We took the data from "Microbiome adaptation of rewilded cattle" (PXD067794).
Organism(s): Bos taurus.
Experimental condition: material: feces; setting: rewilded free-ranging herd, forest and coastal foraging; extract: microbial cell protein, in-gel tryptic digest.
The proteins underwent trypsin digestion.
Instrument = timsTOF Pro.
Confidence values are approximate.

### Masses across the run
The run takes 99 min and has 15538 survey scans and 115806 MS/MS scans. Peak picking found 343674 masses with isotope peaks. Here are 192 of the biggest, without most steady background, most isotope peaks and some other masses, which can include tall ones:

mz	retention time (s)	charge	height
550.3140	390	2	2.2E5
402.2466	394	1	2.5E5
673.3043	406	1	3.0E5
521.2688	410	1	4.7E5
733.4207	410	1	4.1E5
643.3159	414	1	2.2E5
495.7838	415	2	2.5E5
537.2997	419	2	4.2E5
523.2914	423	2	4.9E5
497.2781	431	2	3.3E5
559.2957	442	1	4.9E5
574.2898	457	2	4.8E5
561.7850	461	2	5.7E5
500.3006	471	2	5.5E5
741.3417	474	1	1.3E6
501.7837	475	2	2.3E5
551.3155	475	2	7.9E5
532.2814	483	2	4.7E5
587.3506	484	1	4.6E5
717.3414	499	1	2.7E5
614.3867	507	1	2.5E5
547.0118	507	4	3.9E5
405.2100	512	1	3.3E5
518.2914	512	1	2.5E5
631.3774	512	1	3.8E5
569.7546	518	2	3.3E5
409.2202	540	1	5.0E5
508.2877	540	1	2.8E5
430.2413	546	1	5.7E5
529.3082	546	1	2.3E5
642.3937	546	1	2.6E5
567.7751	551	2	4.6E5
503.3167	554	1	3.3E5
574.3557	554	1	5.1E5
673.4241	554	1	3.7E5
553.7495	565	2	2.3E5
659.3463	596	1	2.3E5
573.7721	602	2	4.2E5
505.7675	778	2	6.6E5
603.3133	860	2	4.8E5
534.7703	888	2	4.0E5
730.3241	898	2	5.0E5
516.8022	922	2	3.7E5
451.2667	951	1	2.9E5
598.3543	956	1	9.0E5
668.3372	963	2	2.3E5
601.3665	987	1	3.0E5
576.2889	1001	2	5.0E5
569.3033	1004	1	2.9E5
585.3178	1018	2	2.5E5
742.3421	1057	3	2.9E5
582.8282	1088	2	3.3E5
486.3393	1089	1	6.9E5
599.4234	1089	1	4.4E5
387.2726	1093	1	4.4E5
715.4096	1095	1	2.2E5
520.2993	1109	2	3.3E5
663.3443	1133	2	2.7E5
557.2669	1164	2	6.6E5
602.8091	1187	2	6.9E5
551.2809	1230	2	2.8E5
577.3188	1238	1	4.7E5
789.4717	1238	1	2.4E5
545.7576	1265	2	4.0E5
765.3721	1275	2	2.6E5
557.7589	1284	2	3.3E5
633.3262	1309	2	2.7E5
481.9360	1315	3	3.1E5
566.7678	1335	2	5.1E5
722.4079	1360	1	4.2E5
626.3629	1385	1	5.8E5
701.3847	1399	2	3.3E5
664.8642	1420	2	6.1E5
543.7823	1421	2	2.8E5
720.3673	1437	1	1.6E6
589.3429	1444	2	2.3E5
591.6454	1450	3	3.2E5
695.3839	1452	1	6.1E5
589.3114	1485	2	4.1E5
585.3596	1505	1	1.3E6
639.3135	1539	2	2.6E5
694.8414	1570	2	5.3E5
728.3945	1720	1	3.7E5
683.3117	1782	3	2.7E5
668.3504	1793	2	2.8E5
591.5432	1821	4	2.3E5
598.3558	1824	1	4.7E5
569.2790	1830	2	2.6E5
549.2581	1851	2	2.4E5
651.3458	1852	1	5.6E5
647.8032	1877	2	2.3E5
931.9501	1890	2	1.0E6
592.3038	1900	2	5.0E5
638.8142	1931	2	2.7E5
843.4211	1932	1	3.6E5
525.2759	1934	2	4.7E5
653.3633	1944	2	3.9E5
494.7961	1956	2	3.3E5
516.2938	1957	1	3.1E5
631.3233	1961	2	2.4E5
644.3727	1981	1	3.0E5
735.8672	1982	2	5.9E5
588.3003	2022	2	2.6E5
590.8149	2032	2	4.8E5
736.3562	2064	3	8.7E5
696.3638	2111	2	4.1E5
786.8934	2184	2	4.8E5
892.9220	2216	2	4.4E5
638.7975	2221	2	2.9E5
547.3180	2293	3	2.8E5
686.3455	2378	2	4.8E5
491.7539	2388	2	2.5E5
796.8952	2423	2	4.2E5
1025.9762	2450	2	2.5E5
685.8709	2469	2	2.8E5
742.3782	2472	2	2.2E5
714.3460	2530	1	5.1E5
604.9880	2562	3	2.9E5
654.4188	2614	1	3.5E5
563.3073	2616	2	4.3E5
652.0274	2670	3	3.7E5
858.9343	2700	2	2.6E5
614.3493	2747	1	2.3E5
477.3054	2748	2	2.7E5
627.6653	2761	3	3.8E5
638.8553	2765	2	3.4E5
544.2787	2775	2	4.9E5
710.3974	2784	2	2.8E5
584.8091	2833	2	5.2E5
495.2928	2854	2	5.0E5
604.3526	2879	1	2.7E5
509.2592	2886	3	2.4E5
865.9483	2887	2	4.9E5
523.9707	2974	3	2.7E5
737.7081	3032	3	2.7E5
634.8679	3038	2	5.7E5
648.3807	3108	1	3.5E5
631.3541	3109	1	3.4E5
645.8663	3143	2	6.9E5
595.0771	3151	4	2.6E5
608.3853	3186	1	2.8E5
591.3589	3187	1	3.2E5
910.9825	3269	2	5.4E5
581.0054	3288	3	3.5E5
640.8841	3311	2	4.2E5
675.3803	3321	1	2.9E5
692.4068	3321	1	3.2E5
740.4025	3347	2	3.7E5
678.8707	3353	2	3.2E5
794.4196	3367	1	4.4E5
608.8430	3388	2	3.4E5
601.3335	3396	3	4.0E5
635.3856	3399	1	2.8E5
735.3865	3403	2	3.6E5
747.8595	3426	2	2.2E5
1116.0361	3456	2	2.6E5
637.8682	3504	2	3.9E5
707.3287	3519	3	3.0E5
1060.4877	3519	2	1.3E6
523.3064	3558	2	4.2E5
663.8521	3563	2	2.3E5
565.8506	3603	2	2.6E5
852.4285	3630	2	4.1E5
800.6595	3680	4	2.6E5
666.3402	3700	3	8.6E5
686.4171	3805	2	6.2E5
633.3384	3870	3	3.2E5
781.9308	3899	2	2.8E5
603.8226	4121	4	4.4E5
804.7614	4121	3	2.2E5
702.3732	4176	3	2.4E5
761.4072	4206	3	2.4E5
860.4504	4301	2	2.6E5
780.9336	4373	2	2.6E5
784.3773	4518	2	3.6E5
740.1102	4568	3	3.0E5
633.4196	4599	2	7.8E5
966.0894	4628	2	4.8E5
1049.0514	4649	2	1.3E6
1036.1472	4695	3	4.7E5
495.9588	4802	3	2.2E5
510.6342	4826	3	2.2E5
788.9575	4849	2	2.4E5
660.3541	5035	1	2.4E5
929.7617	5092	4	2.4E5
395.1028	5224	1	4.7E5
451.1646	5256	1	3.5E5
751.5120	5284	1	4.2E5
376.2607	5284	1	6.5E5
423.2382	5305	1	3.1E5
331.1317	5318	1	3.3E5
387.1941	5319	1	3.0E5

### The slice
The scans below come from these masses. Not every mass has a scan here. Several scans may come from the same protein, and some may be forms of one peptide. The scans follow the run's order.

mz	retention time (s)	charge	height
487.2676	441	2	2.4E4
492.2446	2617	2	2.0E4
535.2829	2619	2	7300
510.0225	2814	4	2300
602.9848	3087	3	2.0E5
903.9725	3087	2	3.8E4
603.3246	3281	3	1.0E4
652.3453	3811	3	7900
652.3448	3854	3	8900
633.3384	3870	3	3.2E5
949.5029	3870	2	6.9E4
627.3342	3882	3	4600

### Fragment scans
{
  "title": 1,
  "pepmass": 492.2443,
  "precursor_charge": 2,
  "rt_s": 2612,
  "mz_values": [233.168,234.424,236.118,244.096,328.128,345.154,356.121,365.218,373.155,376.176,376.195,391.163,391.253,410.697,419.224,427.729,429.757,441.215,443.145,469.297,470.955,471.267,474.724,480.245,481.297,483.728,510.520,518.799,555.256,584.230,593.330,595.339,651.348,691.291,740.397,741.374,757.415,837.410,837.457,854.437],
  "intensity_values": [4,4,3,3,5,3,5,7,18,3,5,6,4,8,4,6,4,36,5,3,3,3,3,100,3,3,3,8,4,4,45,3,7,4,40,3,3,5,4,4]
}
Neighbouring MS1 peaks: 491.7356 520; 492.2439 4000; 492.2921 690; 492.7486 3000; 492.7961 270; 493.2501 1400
Fragment annotation: y3 +FAK at 365.218 | y4 +N[Deamidated] at 480.245 | y5 +I at 593.330 | y6 +F at 740.397 | y7 +N at 854.437 | y7++ at 427.729 | b2 +EN at 244.096 | b3 +F at 391.163 | y7-NH3 at 837.410 | b3-H2O at 373.155 | precursor-NH3++ at 483.728
Rank 1: ENFIN[Deamidated]FAK, 99%
Source protein: Lipocalin 2 (LCN2, E1B6Z6)

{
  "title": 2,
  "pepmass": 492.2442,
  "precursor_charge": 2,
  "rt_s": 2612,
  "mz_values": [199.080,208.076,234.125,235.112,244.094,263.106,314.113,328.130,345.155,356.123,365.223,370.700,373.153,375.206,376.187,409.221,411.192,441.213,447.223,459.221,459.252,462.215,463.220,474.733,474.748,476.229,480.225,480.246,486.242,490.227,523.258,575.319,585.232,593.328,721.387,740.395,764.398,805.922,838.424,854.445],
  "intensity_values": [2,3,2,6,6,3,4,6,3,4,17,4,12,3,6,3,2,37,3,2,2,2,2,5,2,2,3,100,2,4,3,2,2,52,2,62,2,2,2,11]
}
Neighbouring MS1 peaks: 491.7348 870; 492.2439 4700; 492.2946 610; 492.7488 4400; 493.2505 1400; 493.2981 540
The same precursor as scan 1 and at about the same time. Shared peaks include that scan's b2, y3, y4, y5, y6 and y7.
Fragment annotation: y3 +FAK at 365.223 | y4 +N[Deamidated] at 480.246 | y5 +I at 593.328 | y6 +F at 740.395 | y6++ at 370.700 | y7 +N at 854.445 | b2 +EN at 244.094 | y4-NH3 at 463.220 | b3-H2O at 373.153 | b4-H2O at 486.242 | int(NFI) at 375.206 | int(FIN[Deamidated]) at 376.187 | int(IN[Deamidated]FA) at 447.223 | int(NFIN[Deamidated]) at 490.227 | int(FIN[Deamidated]F) at 523.258
Rank 1: ENFIN[Deamidated]FAK, 99%
Source protein: Lipocalin 2 (LCN2, E1B6Z6)

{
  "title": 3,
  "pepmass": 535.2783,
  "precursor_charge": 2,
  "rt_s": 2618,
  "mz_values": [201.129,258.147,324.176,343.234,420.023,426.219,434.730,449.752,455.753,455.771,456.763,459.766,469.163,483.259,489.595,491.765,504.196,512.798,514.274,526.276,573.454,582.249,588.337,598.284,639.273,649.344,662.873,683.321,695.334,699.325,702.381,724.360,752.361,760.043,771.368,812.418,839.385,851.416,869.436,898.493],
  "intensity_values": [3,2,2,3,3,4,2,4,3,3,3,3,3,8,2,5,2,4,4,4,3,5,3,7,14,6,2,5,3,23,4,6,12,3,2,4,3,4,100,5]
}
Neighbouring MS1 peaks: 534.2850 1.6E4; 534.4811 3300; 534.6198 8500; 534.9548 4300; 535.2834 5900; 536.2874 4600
Fragment annotation: y4 at 483.259 | y5 +D at 598.284 | y6 +T at 699.325 | y7 +L at 812.418 | y8 +G at 869.436 | y9++ +L at 491.765 | b3 +SLG at 258.147 | b8 at 839.385 | y8-H2O at 851.416 | y8-H2O++ at 426.219 | precursor-H2O++ at 526.276
Rank 1: SLGLTDDHIV, 99%
Source protein: Lipocalin 2 (LCN2, E1B6Z6)

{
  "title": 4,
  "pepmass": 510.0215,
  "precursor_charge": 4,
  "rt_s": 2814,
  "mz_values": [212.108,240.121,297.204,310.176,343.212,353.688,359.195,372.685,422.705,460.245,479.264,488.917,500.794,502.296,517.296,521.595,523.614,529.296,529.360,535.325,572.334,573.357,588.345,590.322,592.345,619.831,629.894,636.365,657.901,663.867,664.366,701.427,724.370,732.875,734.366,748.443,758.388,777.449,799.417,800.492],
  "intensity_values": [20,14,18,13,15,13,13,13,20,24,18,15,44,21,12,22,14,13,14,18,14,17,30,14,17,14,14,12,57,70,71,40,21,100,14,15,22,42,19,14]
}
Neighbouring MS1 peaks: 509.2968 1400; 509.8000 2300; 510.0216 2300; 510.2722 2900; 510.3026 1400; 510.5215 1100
Fragment annotation: y4 at 479.264 | y5 +I at 592.345 | y10++ at 619.831 | y12++ +PE at 732.875 | y12+++ at 488.917 | b3 +TKE at 359.195 | b7 at 799.417 | y12-NH3++ at 724.370
Rank 1: TKELTPEVREN[Deamidated]FINFAK, 60%
Source protein: Lipocalin 2 (LCN2, E1B6Z6), if the peptide is right

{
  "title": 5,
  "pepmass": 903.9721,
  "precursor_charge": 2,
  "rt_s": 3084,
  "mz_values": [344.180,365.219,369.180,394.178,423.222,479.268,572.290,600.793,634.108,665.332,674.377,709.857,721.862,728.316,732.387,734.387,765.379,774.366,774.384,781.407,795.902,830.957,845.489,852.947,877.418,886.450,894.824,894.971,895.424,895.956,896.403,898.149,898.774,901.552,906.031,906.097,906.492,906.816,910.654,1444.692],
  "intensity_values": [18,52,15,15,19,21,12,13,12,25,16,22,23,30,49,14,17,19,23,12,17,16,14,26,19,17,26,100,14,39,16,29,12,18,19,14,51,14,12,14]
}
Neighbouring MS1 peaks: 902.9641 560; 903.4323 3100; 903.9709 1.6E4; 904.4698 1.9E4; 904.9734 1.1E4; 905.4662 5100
Fragment annotation: y3 +FAK at 365.219 | y4 +N at 479.268 | y12++ at 732.387 | b3 +ELT at 344.180 | b12++ at 721.862 | y13-NH3++ at 774.384 | b4-H2O at 423.222 | precursor-H2O++ at 894.971
Rank 1: ELTPEVRENFINFAK, 60%
Source protein: Lipocalin 2 (LCN2, E1B6Z6), if the peptide is right

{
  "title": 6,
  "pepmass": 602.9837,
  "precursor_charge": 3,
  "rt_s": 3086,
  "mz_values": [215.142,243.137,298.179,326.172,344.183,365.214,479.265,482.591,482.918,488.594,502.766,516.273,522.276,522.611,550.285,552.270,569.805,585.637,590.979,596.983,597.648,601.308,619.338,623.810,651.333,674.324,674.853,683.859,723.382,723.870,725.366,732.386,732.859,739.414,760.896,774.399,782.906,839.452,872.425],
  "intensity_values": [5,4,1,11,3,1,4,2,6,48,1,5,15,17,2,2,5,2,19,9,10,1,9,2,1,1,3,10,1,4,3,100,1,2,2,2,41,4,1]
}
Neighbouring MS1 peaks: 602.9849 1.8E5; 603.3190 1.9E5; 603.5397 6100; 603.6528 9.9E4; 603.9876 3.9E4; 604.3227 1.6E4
Fragment annotation: y4 at 479.265 | y6 +FI at 739.414 | y9++ +REN at 569.805 | y10++ +V at 619.338 | y11++ +E at 683.859 | y12++ +P at 732.386 | y12+++ at 488.594 | y13++ +T at 782.906 | y13+++ at 522.276 | y14++ +L at 839.452 | b2 +EL at 243.137 | b3 +T at 344.183 | y11-H2O++ at 674.853 | y12-H2O++ at 723.382 | y12-NH3++ at 723.870 | y13-NH3++ at 774.399 | b3-H2O at 326.172 | b5-H2O at 552.270 | b6-H2O at 651.333 | precursor-H2O+++ at 596.983 | y13+++ isotope at 522.611
Rank 1: ELTPEVRENFINFAK, 99%
Source protein: Lipocalin 2 (LCN2, E1B6Z6)

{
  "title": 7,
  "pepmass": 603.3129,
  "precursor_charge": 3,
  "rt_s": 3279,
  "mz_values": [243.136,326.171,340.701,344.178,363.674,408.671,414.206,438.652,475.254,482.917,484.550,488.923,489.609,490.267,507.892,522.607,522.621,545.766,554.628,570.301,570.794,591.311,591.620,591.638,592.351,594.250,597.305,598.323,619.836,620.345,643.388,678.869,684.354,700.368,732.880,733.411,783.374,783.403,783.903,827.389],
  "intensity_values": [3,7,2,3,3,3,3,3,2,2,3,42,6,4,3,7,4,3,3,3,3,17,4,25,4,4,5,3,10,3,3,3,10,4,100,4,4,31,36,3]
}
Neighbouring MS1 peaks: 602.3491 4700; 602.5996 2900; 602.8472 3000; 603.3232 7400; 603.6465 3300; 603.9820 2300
Relative to scan 6, the neutral mass is about 0.99 Da heavier. Shared peaks include scan 6's b2 and b3. Shifted by that mass, divided by the ion's charge: that scan's y9++ to 570.301, y10++ to 619.836, y11++ to 684.354, y12++ to 732.880, y12+++ to 488.923.
Fragment annotation: y5 at 592.351 | y9++ at 570.301 | y10++ +V at 619.836 | y11++ +E at 684.354 | y12++ +P at 732.880 | y12+++ at 488.923 | y13++ +T at 783.403 | y13+++ at 522.607 | b2 +EL at 243.136 | b3 +T at 344.178 | b3-H2O at 326.171 | precursor-H2O+++ at 597.305 | y13++ isotope at 783.903
Rank 1: ELTPEVREN[Deamidated]FINFAK, 80%; or ELTPEVRENFIN[Deamidated]FAK, 5%
Positional isomers that this scan does not fully resolve.
Source protein: Lipocalin 2 (LCN2, E1B6Z6)

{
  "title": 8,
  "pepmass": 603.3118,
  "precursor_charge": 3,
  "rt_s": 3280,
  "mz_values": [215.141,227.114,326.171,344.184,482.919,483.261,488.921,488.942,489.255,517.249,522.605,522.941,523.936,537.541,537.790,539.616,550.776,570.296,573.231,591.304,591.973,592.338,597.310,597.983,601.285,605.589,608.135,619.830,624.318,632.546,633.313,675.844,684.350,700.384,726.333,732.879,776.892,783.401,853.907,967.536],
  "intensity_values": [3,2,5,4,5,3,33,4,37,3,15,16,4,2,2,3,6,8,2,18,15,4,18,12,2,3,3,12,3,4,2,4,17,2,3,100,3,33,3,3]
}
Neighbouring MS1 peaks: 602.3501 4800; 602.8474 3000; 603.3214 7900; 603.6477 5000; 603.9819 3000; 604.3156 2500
Compared with scan 6, the neutral mass is about 0.98 Da heavier. The peaks in common include that scan's b3. Shifted by that mass, divided by the ion's charge: that scan's y9++ to 570.296, y10++ to 619.830, y11++ to 684.350, y12++ to 732.879, y12+++ to 488.921.
Fragment annotation: y9++ at 570.296 | y10++ +V at 619.830 | y11++ +E at 684.350 | y12++ +P at 732.879 | y12+++ at 488.921 | y13++ +T at 783.401 | y13+++ at 522.605 | b3 +ELT at 344.184 | y11-NH3++ at 675.844 | b3-H2O at 326.171 | a2 at 215.141 | precursor-H2O+++ at 597.310 | y12+++ isotope at 489.255 | y13+++ isotope at 522.941
Rank 1: ELTPEVREN[Deamidated]FINFAK, 65%; or ELTPEVRENFIN[Deamidated]FAK, 15%
Positional isomers that this scan does not fully resolve.
Source protein: Lipocalin 2 (LCN2, E1B6Z6)

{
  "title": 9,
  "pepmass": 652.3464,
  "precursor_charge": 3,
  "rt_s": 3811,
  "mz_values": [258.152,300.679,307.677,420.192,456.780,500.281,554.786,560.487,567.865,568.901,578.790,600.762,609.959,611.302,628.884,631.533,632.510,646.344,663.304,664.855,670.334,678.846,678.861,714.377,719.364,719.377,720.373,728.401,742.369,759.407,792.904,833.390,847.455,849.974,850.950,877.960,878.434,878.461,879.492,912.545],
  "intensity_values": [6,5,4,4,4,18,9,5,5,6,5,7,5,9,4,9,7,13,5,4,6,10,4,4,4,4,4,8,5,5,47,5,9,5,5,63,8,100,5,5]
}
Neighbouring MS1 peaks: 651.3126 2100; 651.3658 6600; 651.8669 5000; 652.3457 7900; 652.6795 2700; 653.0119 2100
Fragment annotation: y4 at 500.281 | y7 +FTV at 847.455 | y12++ at 742.369 | y13++ +T at 792.904 | y15++ +GL at 877.960 | b10++ at 554.786 | b12++ +FT at 678.846 | b13-H2O++ at 719.377 | precursor-H2O+++ at 646.344 | y15++ isotope at 878.461
Rank 1: SLGLTDDH[Carbamidomethyl]IVFTVPIDR, 25%; or SLGLTDD[Carbamidomethyl]HIVFTVPIDR, 5%; or SLGLTD[Carbamidomethyl]DHIVFTVPIDR, 5%
Positional isomers that this scan does not fully resolve.
Source protein: Lipocalin 2 (LCN2, E1B6Z6), if the peptide is right

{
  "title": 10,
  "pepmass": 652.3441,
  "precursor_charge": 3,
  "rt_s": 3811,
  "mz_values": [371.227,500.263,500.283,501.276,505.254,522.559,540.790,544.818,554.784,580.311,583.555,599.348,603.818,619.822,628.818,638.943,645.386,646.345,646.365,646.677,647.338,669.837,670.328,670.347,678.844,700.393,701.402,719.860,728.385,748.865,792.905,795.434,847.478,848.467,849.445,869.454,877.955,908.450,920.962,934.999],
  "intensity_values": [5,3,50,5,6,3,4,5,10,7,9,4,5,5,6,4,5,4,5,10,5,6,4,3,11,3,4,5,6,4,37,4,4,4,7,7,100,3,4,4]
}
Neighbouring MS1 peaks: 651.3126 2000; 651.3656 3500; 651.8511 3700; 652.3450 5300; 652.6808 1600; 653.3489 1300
Fragment annotation: y4 at 500.283 | y5 +V at 599.348 | y6 +T at 700.393 | y7 +F at 847.478 | y13++ at 792.905 | y14++ +L at 849.445 | y15++ +G at 877.955 | b4 at 371.227 | b9++ at 505.254 | b10++ +V at 554.784 | b12++ +FT at 678.844 | b13++ +V at 728.385 | y15-NH3++ at 869.454 | b12-H2O++ at 669.837 | precursor-H2O+++ at 646.345 | precursor-NH3+++ at 646.677
Rank 1: SLGLTDDH[Carbamidomethyl]IVFTVPIDR, 50%; or SLGLTDD[Carbamidomethyl]HIVFTVPIDR, 10%; or SLGLTD[Carbamidomethyl]DHIVFTVPIDR, 10%
Positional isomers that this scan does not fully resolve.
Source protein: Lipocalin 2 (LCN2, E1B6Z6), if the peptide is right

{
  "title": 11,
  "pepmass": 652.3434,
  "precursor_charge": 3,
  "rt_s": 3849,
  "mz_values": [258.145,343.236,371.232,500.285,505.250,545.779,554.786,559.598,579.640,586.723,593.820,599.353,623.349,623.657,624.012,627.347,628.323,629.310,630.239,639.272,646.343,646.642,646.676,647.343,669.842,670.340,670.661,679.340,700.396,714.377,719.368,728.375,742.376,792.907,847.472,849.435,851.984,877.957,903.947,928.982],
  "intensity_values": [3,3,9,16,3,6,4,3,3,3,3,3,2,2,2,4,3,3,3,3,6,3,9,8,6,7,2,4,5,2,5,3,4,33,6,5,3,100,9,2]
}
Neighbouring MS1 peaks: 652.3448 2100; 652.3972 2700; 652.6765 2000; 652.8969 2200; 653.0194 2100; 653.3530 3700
Fragment annotation: y4 at 500.285 | y5 +V at 599.353 | y6 +T at 700.396 | y7 +F at 847.472 | y10++ +H[Carbamidomethyl]IV at 627.347 | y12++ +DD at 742.376 | y13++ +T at 792.907 | y14++ +L at 849.435 | y15++ +G at 877.957 | b3 +SLG at 258.145 | b4 +L at 371.232 | b9++ at 505.250 | b10++ +V at 554.786 | b11++ +F at 628.323 | b13++ +TV at 728.375 | b10-H2O++ at 545.779 | b12-H2O++ at 669.842 | b13-H2O++ at 719.368 | a4 at 343.236 | precursor-H2O+++ at 646.343 | precursor-NH3+++ at 646.676 | b12-H2O++ isotope at 670.340
Rank 1: SLGLTDDH[Carbamidomethyl]IVFTVPIDR, 70%
Source protein: Lipocalin 2 (LCN2, E1B6Z6), if the peptide is right

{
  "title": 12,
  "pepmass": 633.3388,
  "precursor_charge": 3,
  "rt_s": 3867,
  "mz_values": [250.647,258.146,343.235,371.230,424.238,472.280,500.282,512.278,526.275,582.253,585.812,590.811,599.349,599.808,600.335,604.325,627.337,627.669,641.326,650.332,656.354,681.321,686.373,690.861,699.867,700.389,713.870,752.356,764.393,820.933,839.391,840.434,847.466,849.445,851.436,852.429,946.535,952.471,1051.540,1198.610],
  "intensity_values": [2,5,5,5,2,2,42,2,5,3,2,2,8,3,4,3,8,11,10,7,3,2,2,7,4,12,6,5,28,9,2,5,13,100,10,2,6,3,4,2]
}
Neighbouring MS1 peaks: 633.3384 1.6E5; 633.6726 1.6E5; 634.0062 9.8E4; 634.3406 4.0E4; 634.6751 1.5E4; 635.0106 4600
Fragment annotation: y4 at 500.282 | y4++ at 250.647 | y5 +V at 599.349 | y7 +FT at 847.466 | y7++ at 424.238 | y8 +V at 946.535 | y11++ +DHI at 656.354 | y12++ +D at 713.870 | y13++ +T at 764.393 | y14++ +L at 820.933 | y15++ +G at 849.445 | y16+++ +L at 604.325 | b3 +SLG at 258.146 | b4 +L at 371.230 | b5 +T at 472.280 | b8 +DDH at 839.391 | b9 +I at 952.471 | b10 +V at 1051.540 | b10++ at 526.275 | b11 +F at 1198.610 | b11++ at 599.808 | b12++ +T at 650.332 | b13++ +V at 699.867 | y15-H2O++ at 840.434 | b12-H2O++ at 641.326 | b13-H2O++ at 690.861 | a4 at 343.235 | precursor-H2O+++ at 627.337 | precursor-NH3+++ at 627.669
Rank 1: SLGLTDDHIVFTVPIDR, 99%
Source protein: Lipocalin 2 (LCN2, E1B6Z6)

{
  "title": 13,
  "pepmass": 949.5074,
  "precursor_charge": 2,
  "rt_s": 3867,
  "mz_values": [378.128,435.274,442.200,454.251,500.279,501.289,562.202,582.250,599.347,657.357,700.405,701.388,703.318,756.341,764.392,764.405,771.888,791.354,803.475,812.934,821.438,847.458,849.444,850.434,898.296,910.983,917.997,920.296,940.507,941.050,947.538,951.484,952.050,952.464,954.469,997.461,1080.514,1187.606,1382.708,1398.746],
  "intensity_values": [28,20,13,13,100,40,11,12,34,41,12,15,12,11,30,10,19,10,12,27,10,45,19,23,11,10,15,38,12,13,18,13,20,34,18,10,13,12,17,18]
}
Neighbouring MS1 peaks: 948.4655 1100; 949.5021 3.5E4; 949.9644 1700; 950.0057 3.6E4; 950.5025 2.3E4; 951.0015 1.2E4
The same neutral mass as scan 12, in a different charge state and at about the same time. Recurring here: that scan's b9, y4, y5, y7, y13++ and y15++.
Fragment annotation: y4 at 500.279 | y5 +V at 599.347 | y6 +T at 700.405 | y7 +F at 847.458 | y13++ at 764.392 | y15++ +GL at 849.444 | b9 at 952.464 | b13 at 1398.746 | precursor-H2O++ at 940.507
Rank 1: SLGLTDDHIVFTVPIDR, 90%
Source protein: Lipocalin 2 (LCN2, E1B6Z6)

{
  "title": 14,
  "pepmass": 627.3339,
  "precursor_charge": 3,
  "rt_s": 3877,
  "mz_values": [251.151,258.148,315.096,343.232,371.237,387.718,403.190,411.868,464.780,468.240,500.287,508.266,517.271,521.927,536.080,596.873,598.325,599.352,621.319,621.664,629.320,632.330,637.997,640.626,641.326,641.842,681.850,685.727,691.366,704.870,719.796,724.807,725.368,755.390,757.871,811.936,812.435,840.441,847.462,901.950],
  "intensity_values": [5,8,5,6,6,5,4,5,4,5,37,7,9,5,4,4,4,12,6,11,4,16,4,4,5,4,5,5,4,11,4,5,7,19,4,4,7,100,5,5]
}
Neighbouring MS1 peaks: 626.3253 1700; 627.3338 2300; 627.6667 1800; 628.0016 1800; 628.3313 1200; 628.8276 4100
Fragment annotation: y4 at 500.287 | y5 +V at 599.352 | y7 +FT at 847.462 | y12++ at 704.870 | y13++ +T at 755.390 | y14++ +L at 811.936 | y15++ +G at 840.441 | y16+++ +L at 598.325 | b3 +SLG at 258.148 | b10++ at 517.271 | b12++ +FT at 641.326 | b10-H2O++ at 508.266 | b12-H2O++ at 632.330 | b13-H2O++ at 681.850 | precursor-H2O+++ at 621.319 | precursor-NH3+++ at 621.664 | int(HI) at 251.151 | y14++ isotope at 812.435
Rank 1: SLGLTDD[Dehydrated]HIVFTVPIDR, 15%; or SLGLTD[Dehydrated]DHIVFTVPIDR, 15%
Positional isomers that this scan does not fully resolve.
Source protein: Lipocalin 2 (LCN2, E1B6Z6), if the peptide is right

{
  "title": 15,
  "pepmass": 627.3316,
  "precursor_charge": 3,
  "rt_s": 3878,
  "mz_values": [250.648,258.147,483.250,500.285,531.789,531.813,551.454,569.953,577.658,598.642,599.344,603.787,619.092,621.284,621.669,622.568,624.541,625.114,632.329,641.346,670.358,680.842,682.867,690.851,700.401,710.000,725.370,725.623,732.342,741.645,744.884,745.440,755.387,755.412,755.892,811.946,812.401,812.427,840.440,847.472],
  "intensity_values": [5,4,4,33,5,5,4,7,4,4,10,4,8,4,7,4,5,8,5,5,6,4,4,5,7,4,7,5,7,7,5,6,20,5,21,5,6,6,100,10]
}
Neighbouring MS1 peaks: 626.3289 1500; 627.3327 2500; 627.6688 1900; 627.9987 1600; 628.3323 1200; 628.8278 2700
Fragment annotation: y4 at 500.285 | y4++ at 250.648 | y5 +V at 599.344 | y6 +T at 700.401 | y7 +F at 847.472 | y13++ at 755.387 | y14++ +L at 811.946 | y15++ +G at 840.440 | b3 +SLG at 258.147 | b13++ at 690.851 | y4-NH3 at 483.250 | b12-H2O++ at 632.329 | precursor-NH3+++ at 621.669 | y13++ isotope at 755.892
Rank 1: SLGLT[Dehydrated]DDHIVFTVPIDR, 15%; or SLGLTD[Dehydrated]DHIVFTVPIDR, 10%; or SLGLTDD[Dehydrated]HIVFTVPIDR, 10%
Positional isomers that this scan does not fully resolve.
Source protein: Lipocalin 2 (LCN2, E1B6Z6), if the peptide is right

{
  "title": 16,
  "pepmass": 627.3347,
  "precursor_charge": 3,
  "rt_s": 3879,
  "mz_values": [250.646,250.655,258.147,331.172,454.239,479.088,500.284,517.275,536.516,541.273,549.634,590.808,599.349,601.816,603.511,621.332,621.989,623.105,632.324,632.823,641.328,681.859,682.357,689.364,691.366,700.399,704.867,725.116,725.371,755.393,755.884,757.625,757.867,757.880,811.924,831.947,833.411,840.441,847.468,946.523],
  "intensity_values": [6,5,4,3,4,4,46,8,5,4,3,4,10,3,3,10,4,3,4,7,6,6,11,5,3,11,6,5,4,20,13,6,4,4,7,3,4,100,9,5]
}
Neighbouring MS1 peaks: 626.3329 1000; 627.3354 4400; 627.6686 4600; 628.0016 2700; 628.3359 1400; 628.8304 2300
Fragment annotation: y4 at 500.284 | y4++ at 250.646 | y5 +V at 599.349 | y6 +T at 700.399 | y7 +F at 847.468 | y8 +V at 946.523 | y12++ at 704.867 | y13++ +T at 755.393 | y14++ +L at 811.924 | y15++ +G at 840.441 | b3 +SLG at 258.147 | b10++ at 517.275 | b11++ +F at 590.808 | b12++ +T at 641.328 | b12-H2O++ at 632.324 | b13-H2O++ at 681.859 | precursor-H2O+++ at 621.332
Rank 1: SLGLTD[Dehydrated]DHIVFTVPIDR, 40%; or SLGLTDD[Dehydrated]HIVFTVPIDR, 40%
Positional isomers that this scan does not fully resolve.
Source protein: Lipocalin 2 (LCN2, E1B6Z6)

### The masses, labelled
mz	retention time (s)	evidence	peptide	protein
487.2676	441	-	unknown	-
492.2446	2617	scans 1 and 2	ENFIN[Deamidated]FAK	LCN2
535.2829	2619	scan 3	SLGLTDDHIV	LCN2
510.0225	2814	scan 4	TKELTPEVREN[Deamidated]FINFAK (uncertain)	LCN2, if the peptide is right
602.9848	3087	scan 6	ELTPEVRENFINFAK	LCN2
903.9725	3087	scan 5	ELTPEVRENFINFAK (uncertain)	LCN2, if the peptide is right
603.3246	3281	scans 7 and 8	ELTPEVREN[Deamidated]FINFAK (site uncertain)	LCN2
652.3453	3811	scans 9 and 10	SLGLTDDH[Carbamidomethyl]IVFTVPIDR (uncertain)	LCN2, if the peptide is right
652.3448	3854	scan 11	SLGLTDDH[Carbamidomethyl]IVFTVPIDR (uncertain)	LCN2, if the peptide is right
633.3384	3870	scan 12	SLGLTDDHIVFTVPIDR	LCN2
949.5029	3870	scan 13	SLGLTDDHIVFTVPIDR	LCN2
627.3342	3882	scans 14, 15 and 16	SLGLTD[Dehydrated]DHIVFTVPIDR (site uncertain)	LCN2

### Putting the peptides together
- Scans 1, 2, 3, 6, 7, 8, 12, 13 and 16: 4 peptides of Lipocalin 2 (LCN2, E1B6Z6). These scans cover residues 180-211 of its 216 residues. Scans 4, 5, 9, 10, 11, 14 and 15 may belong here too.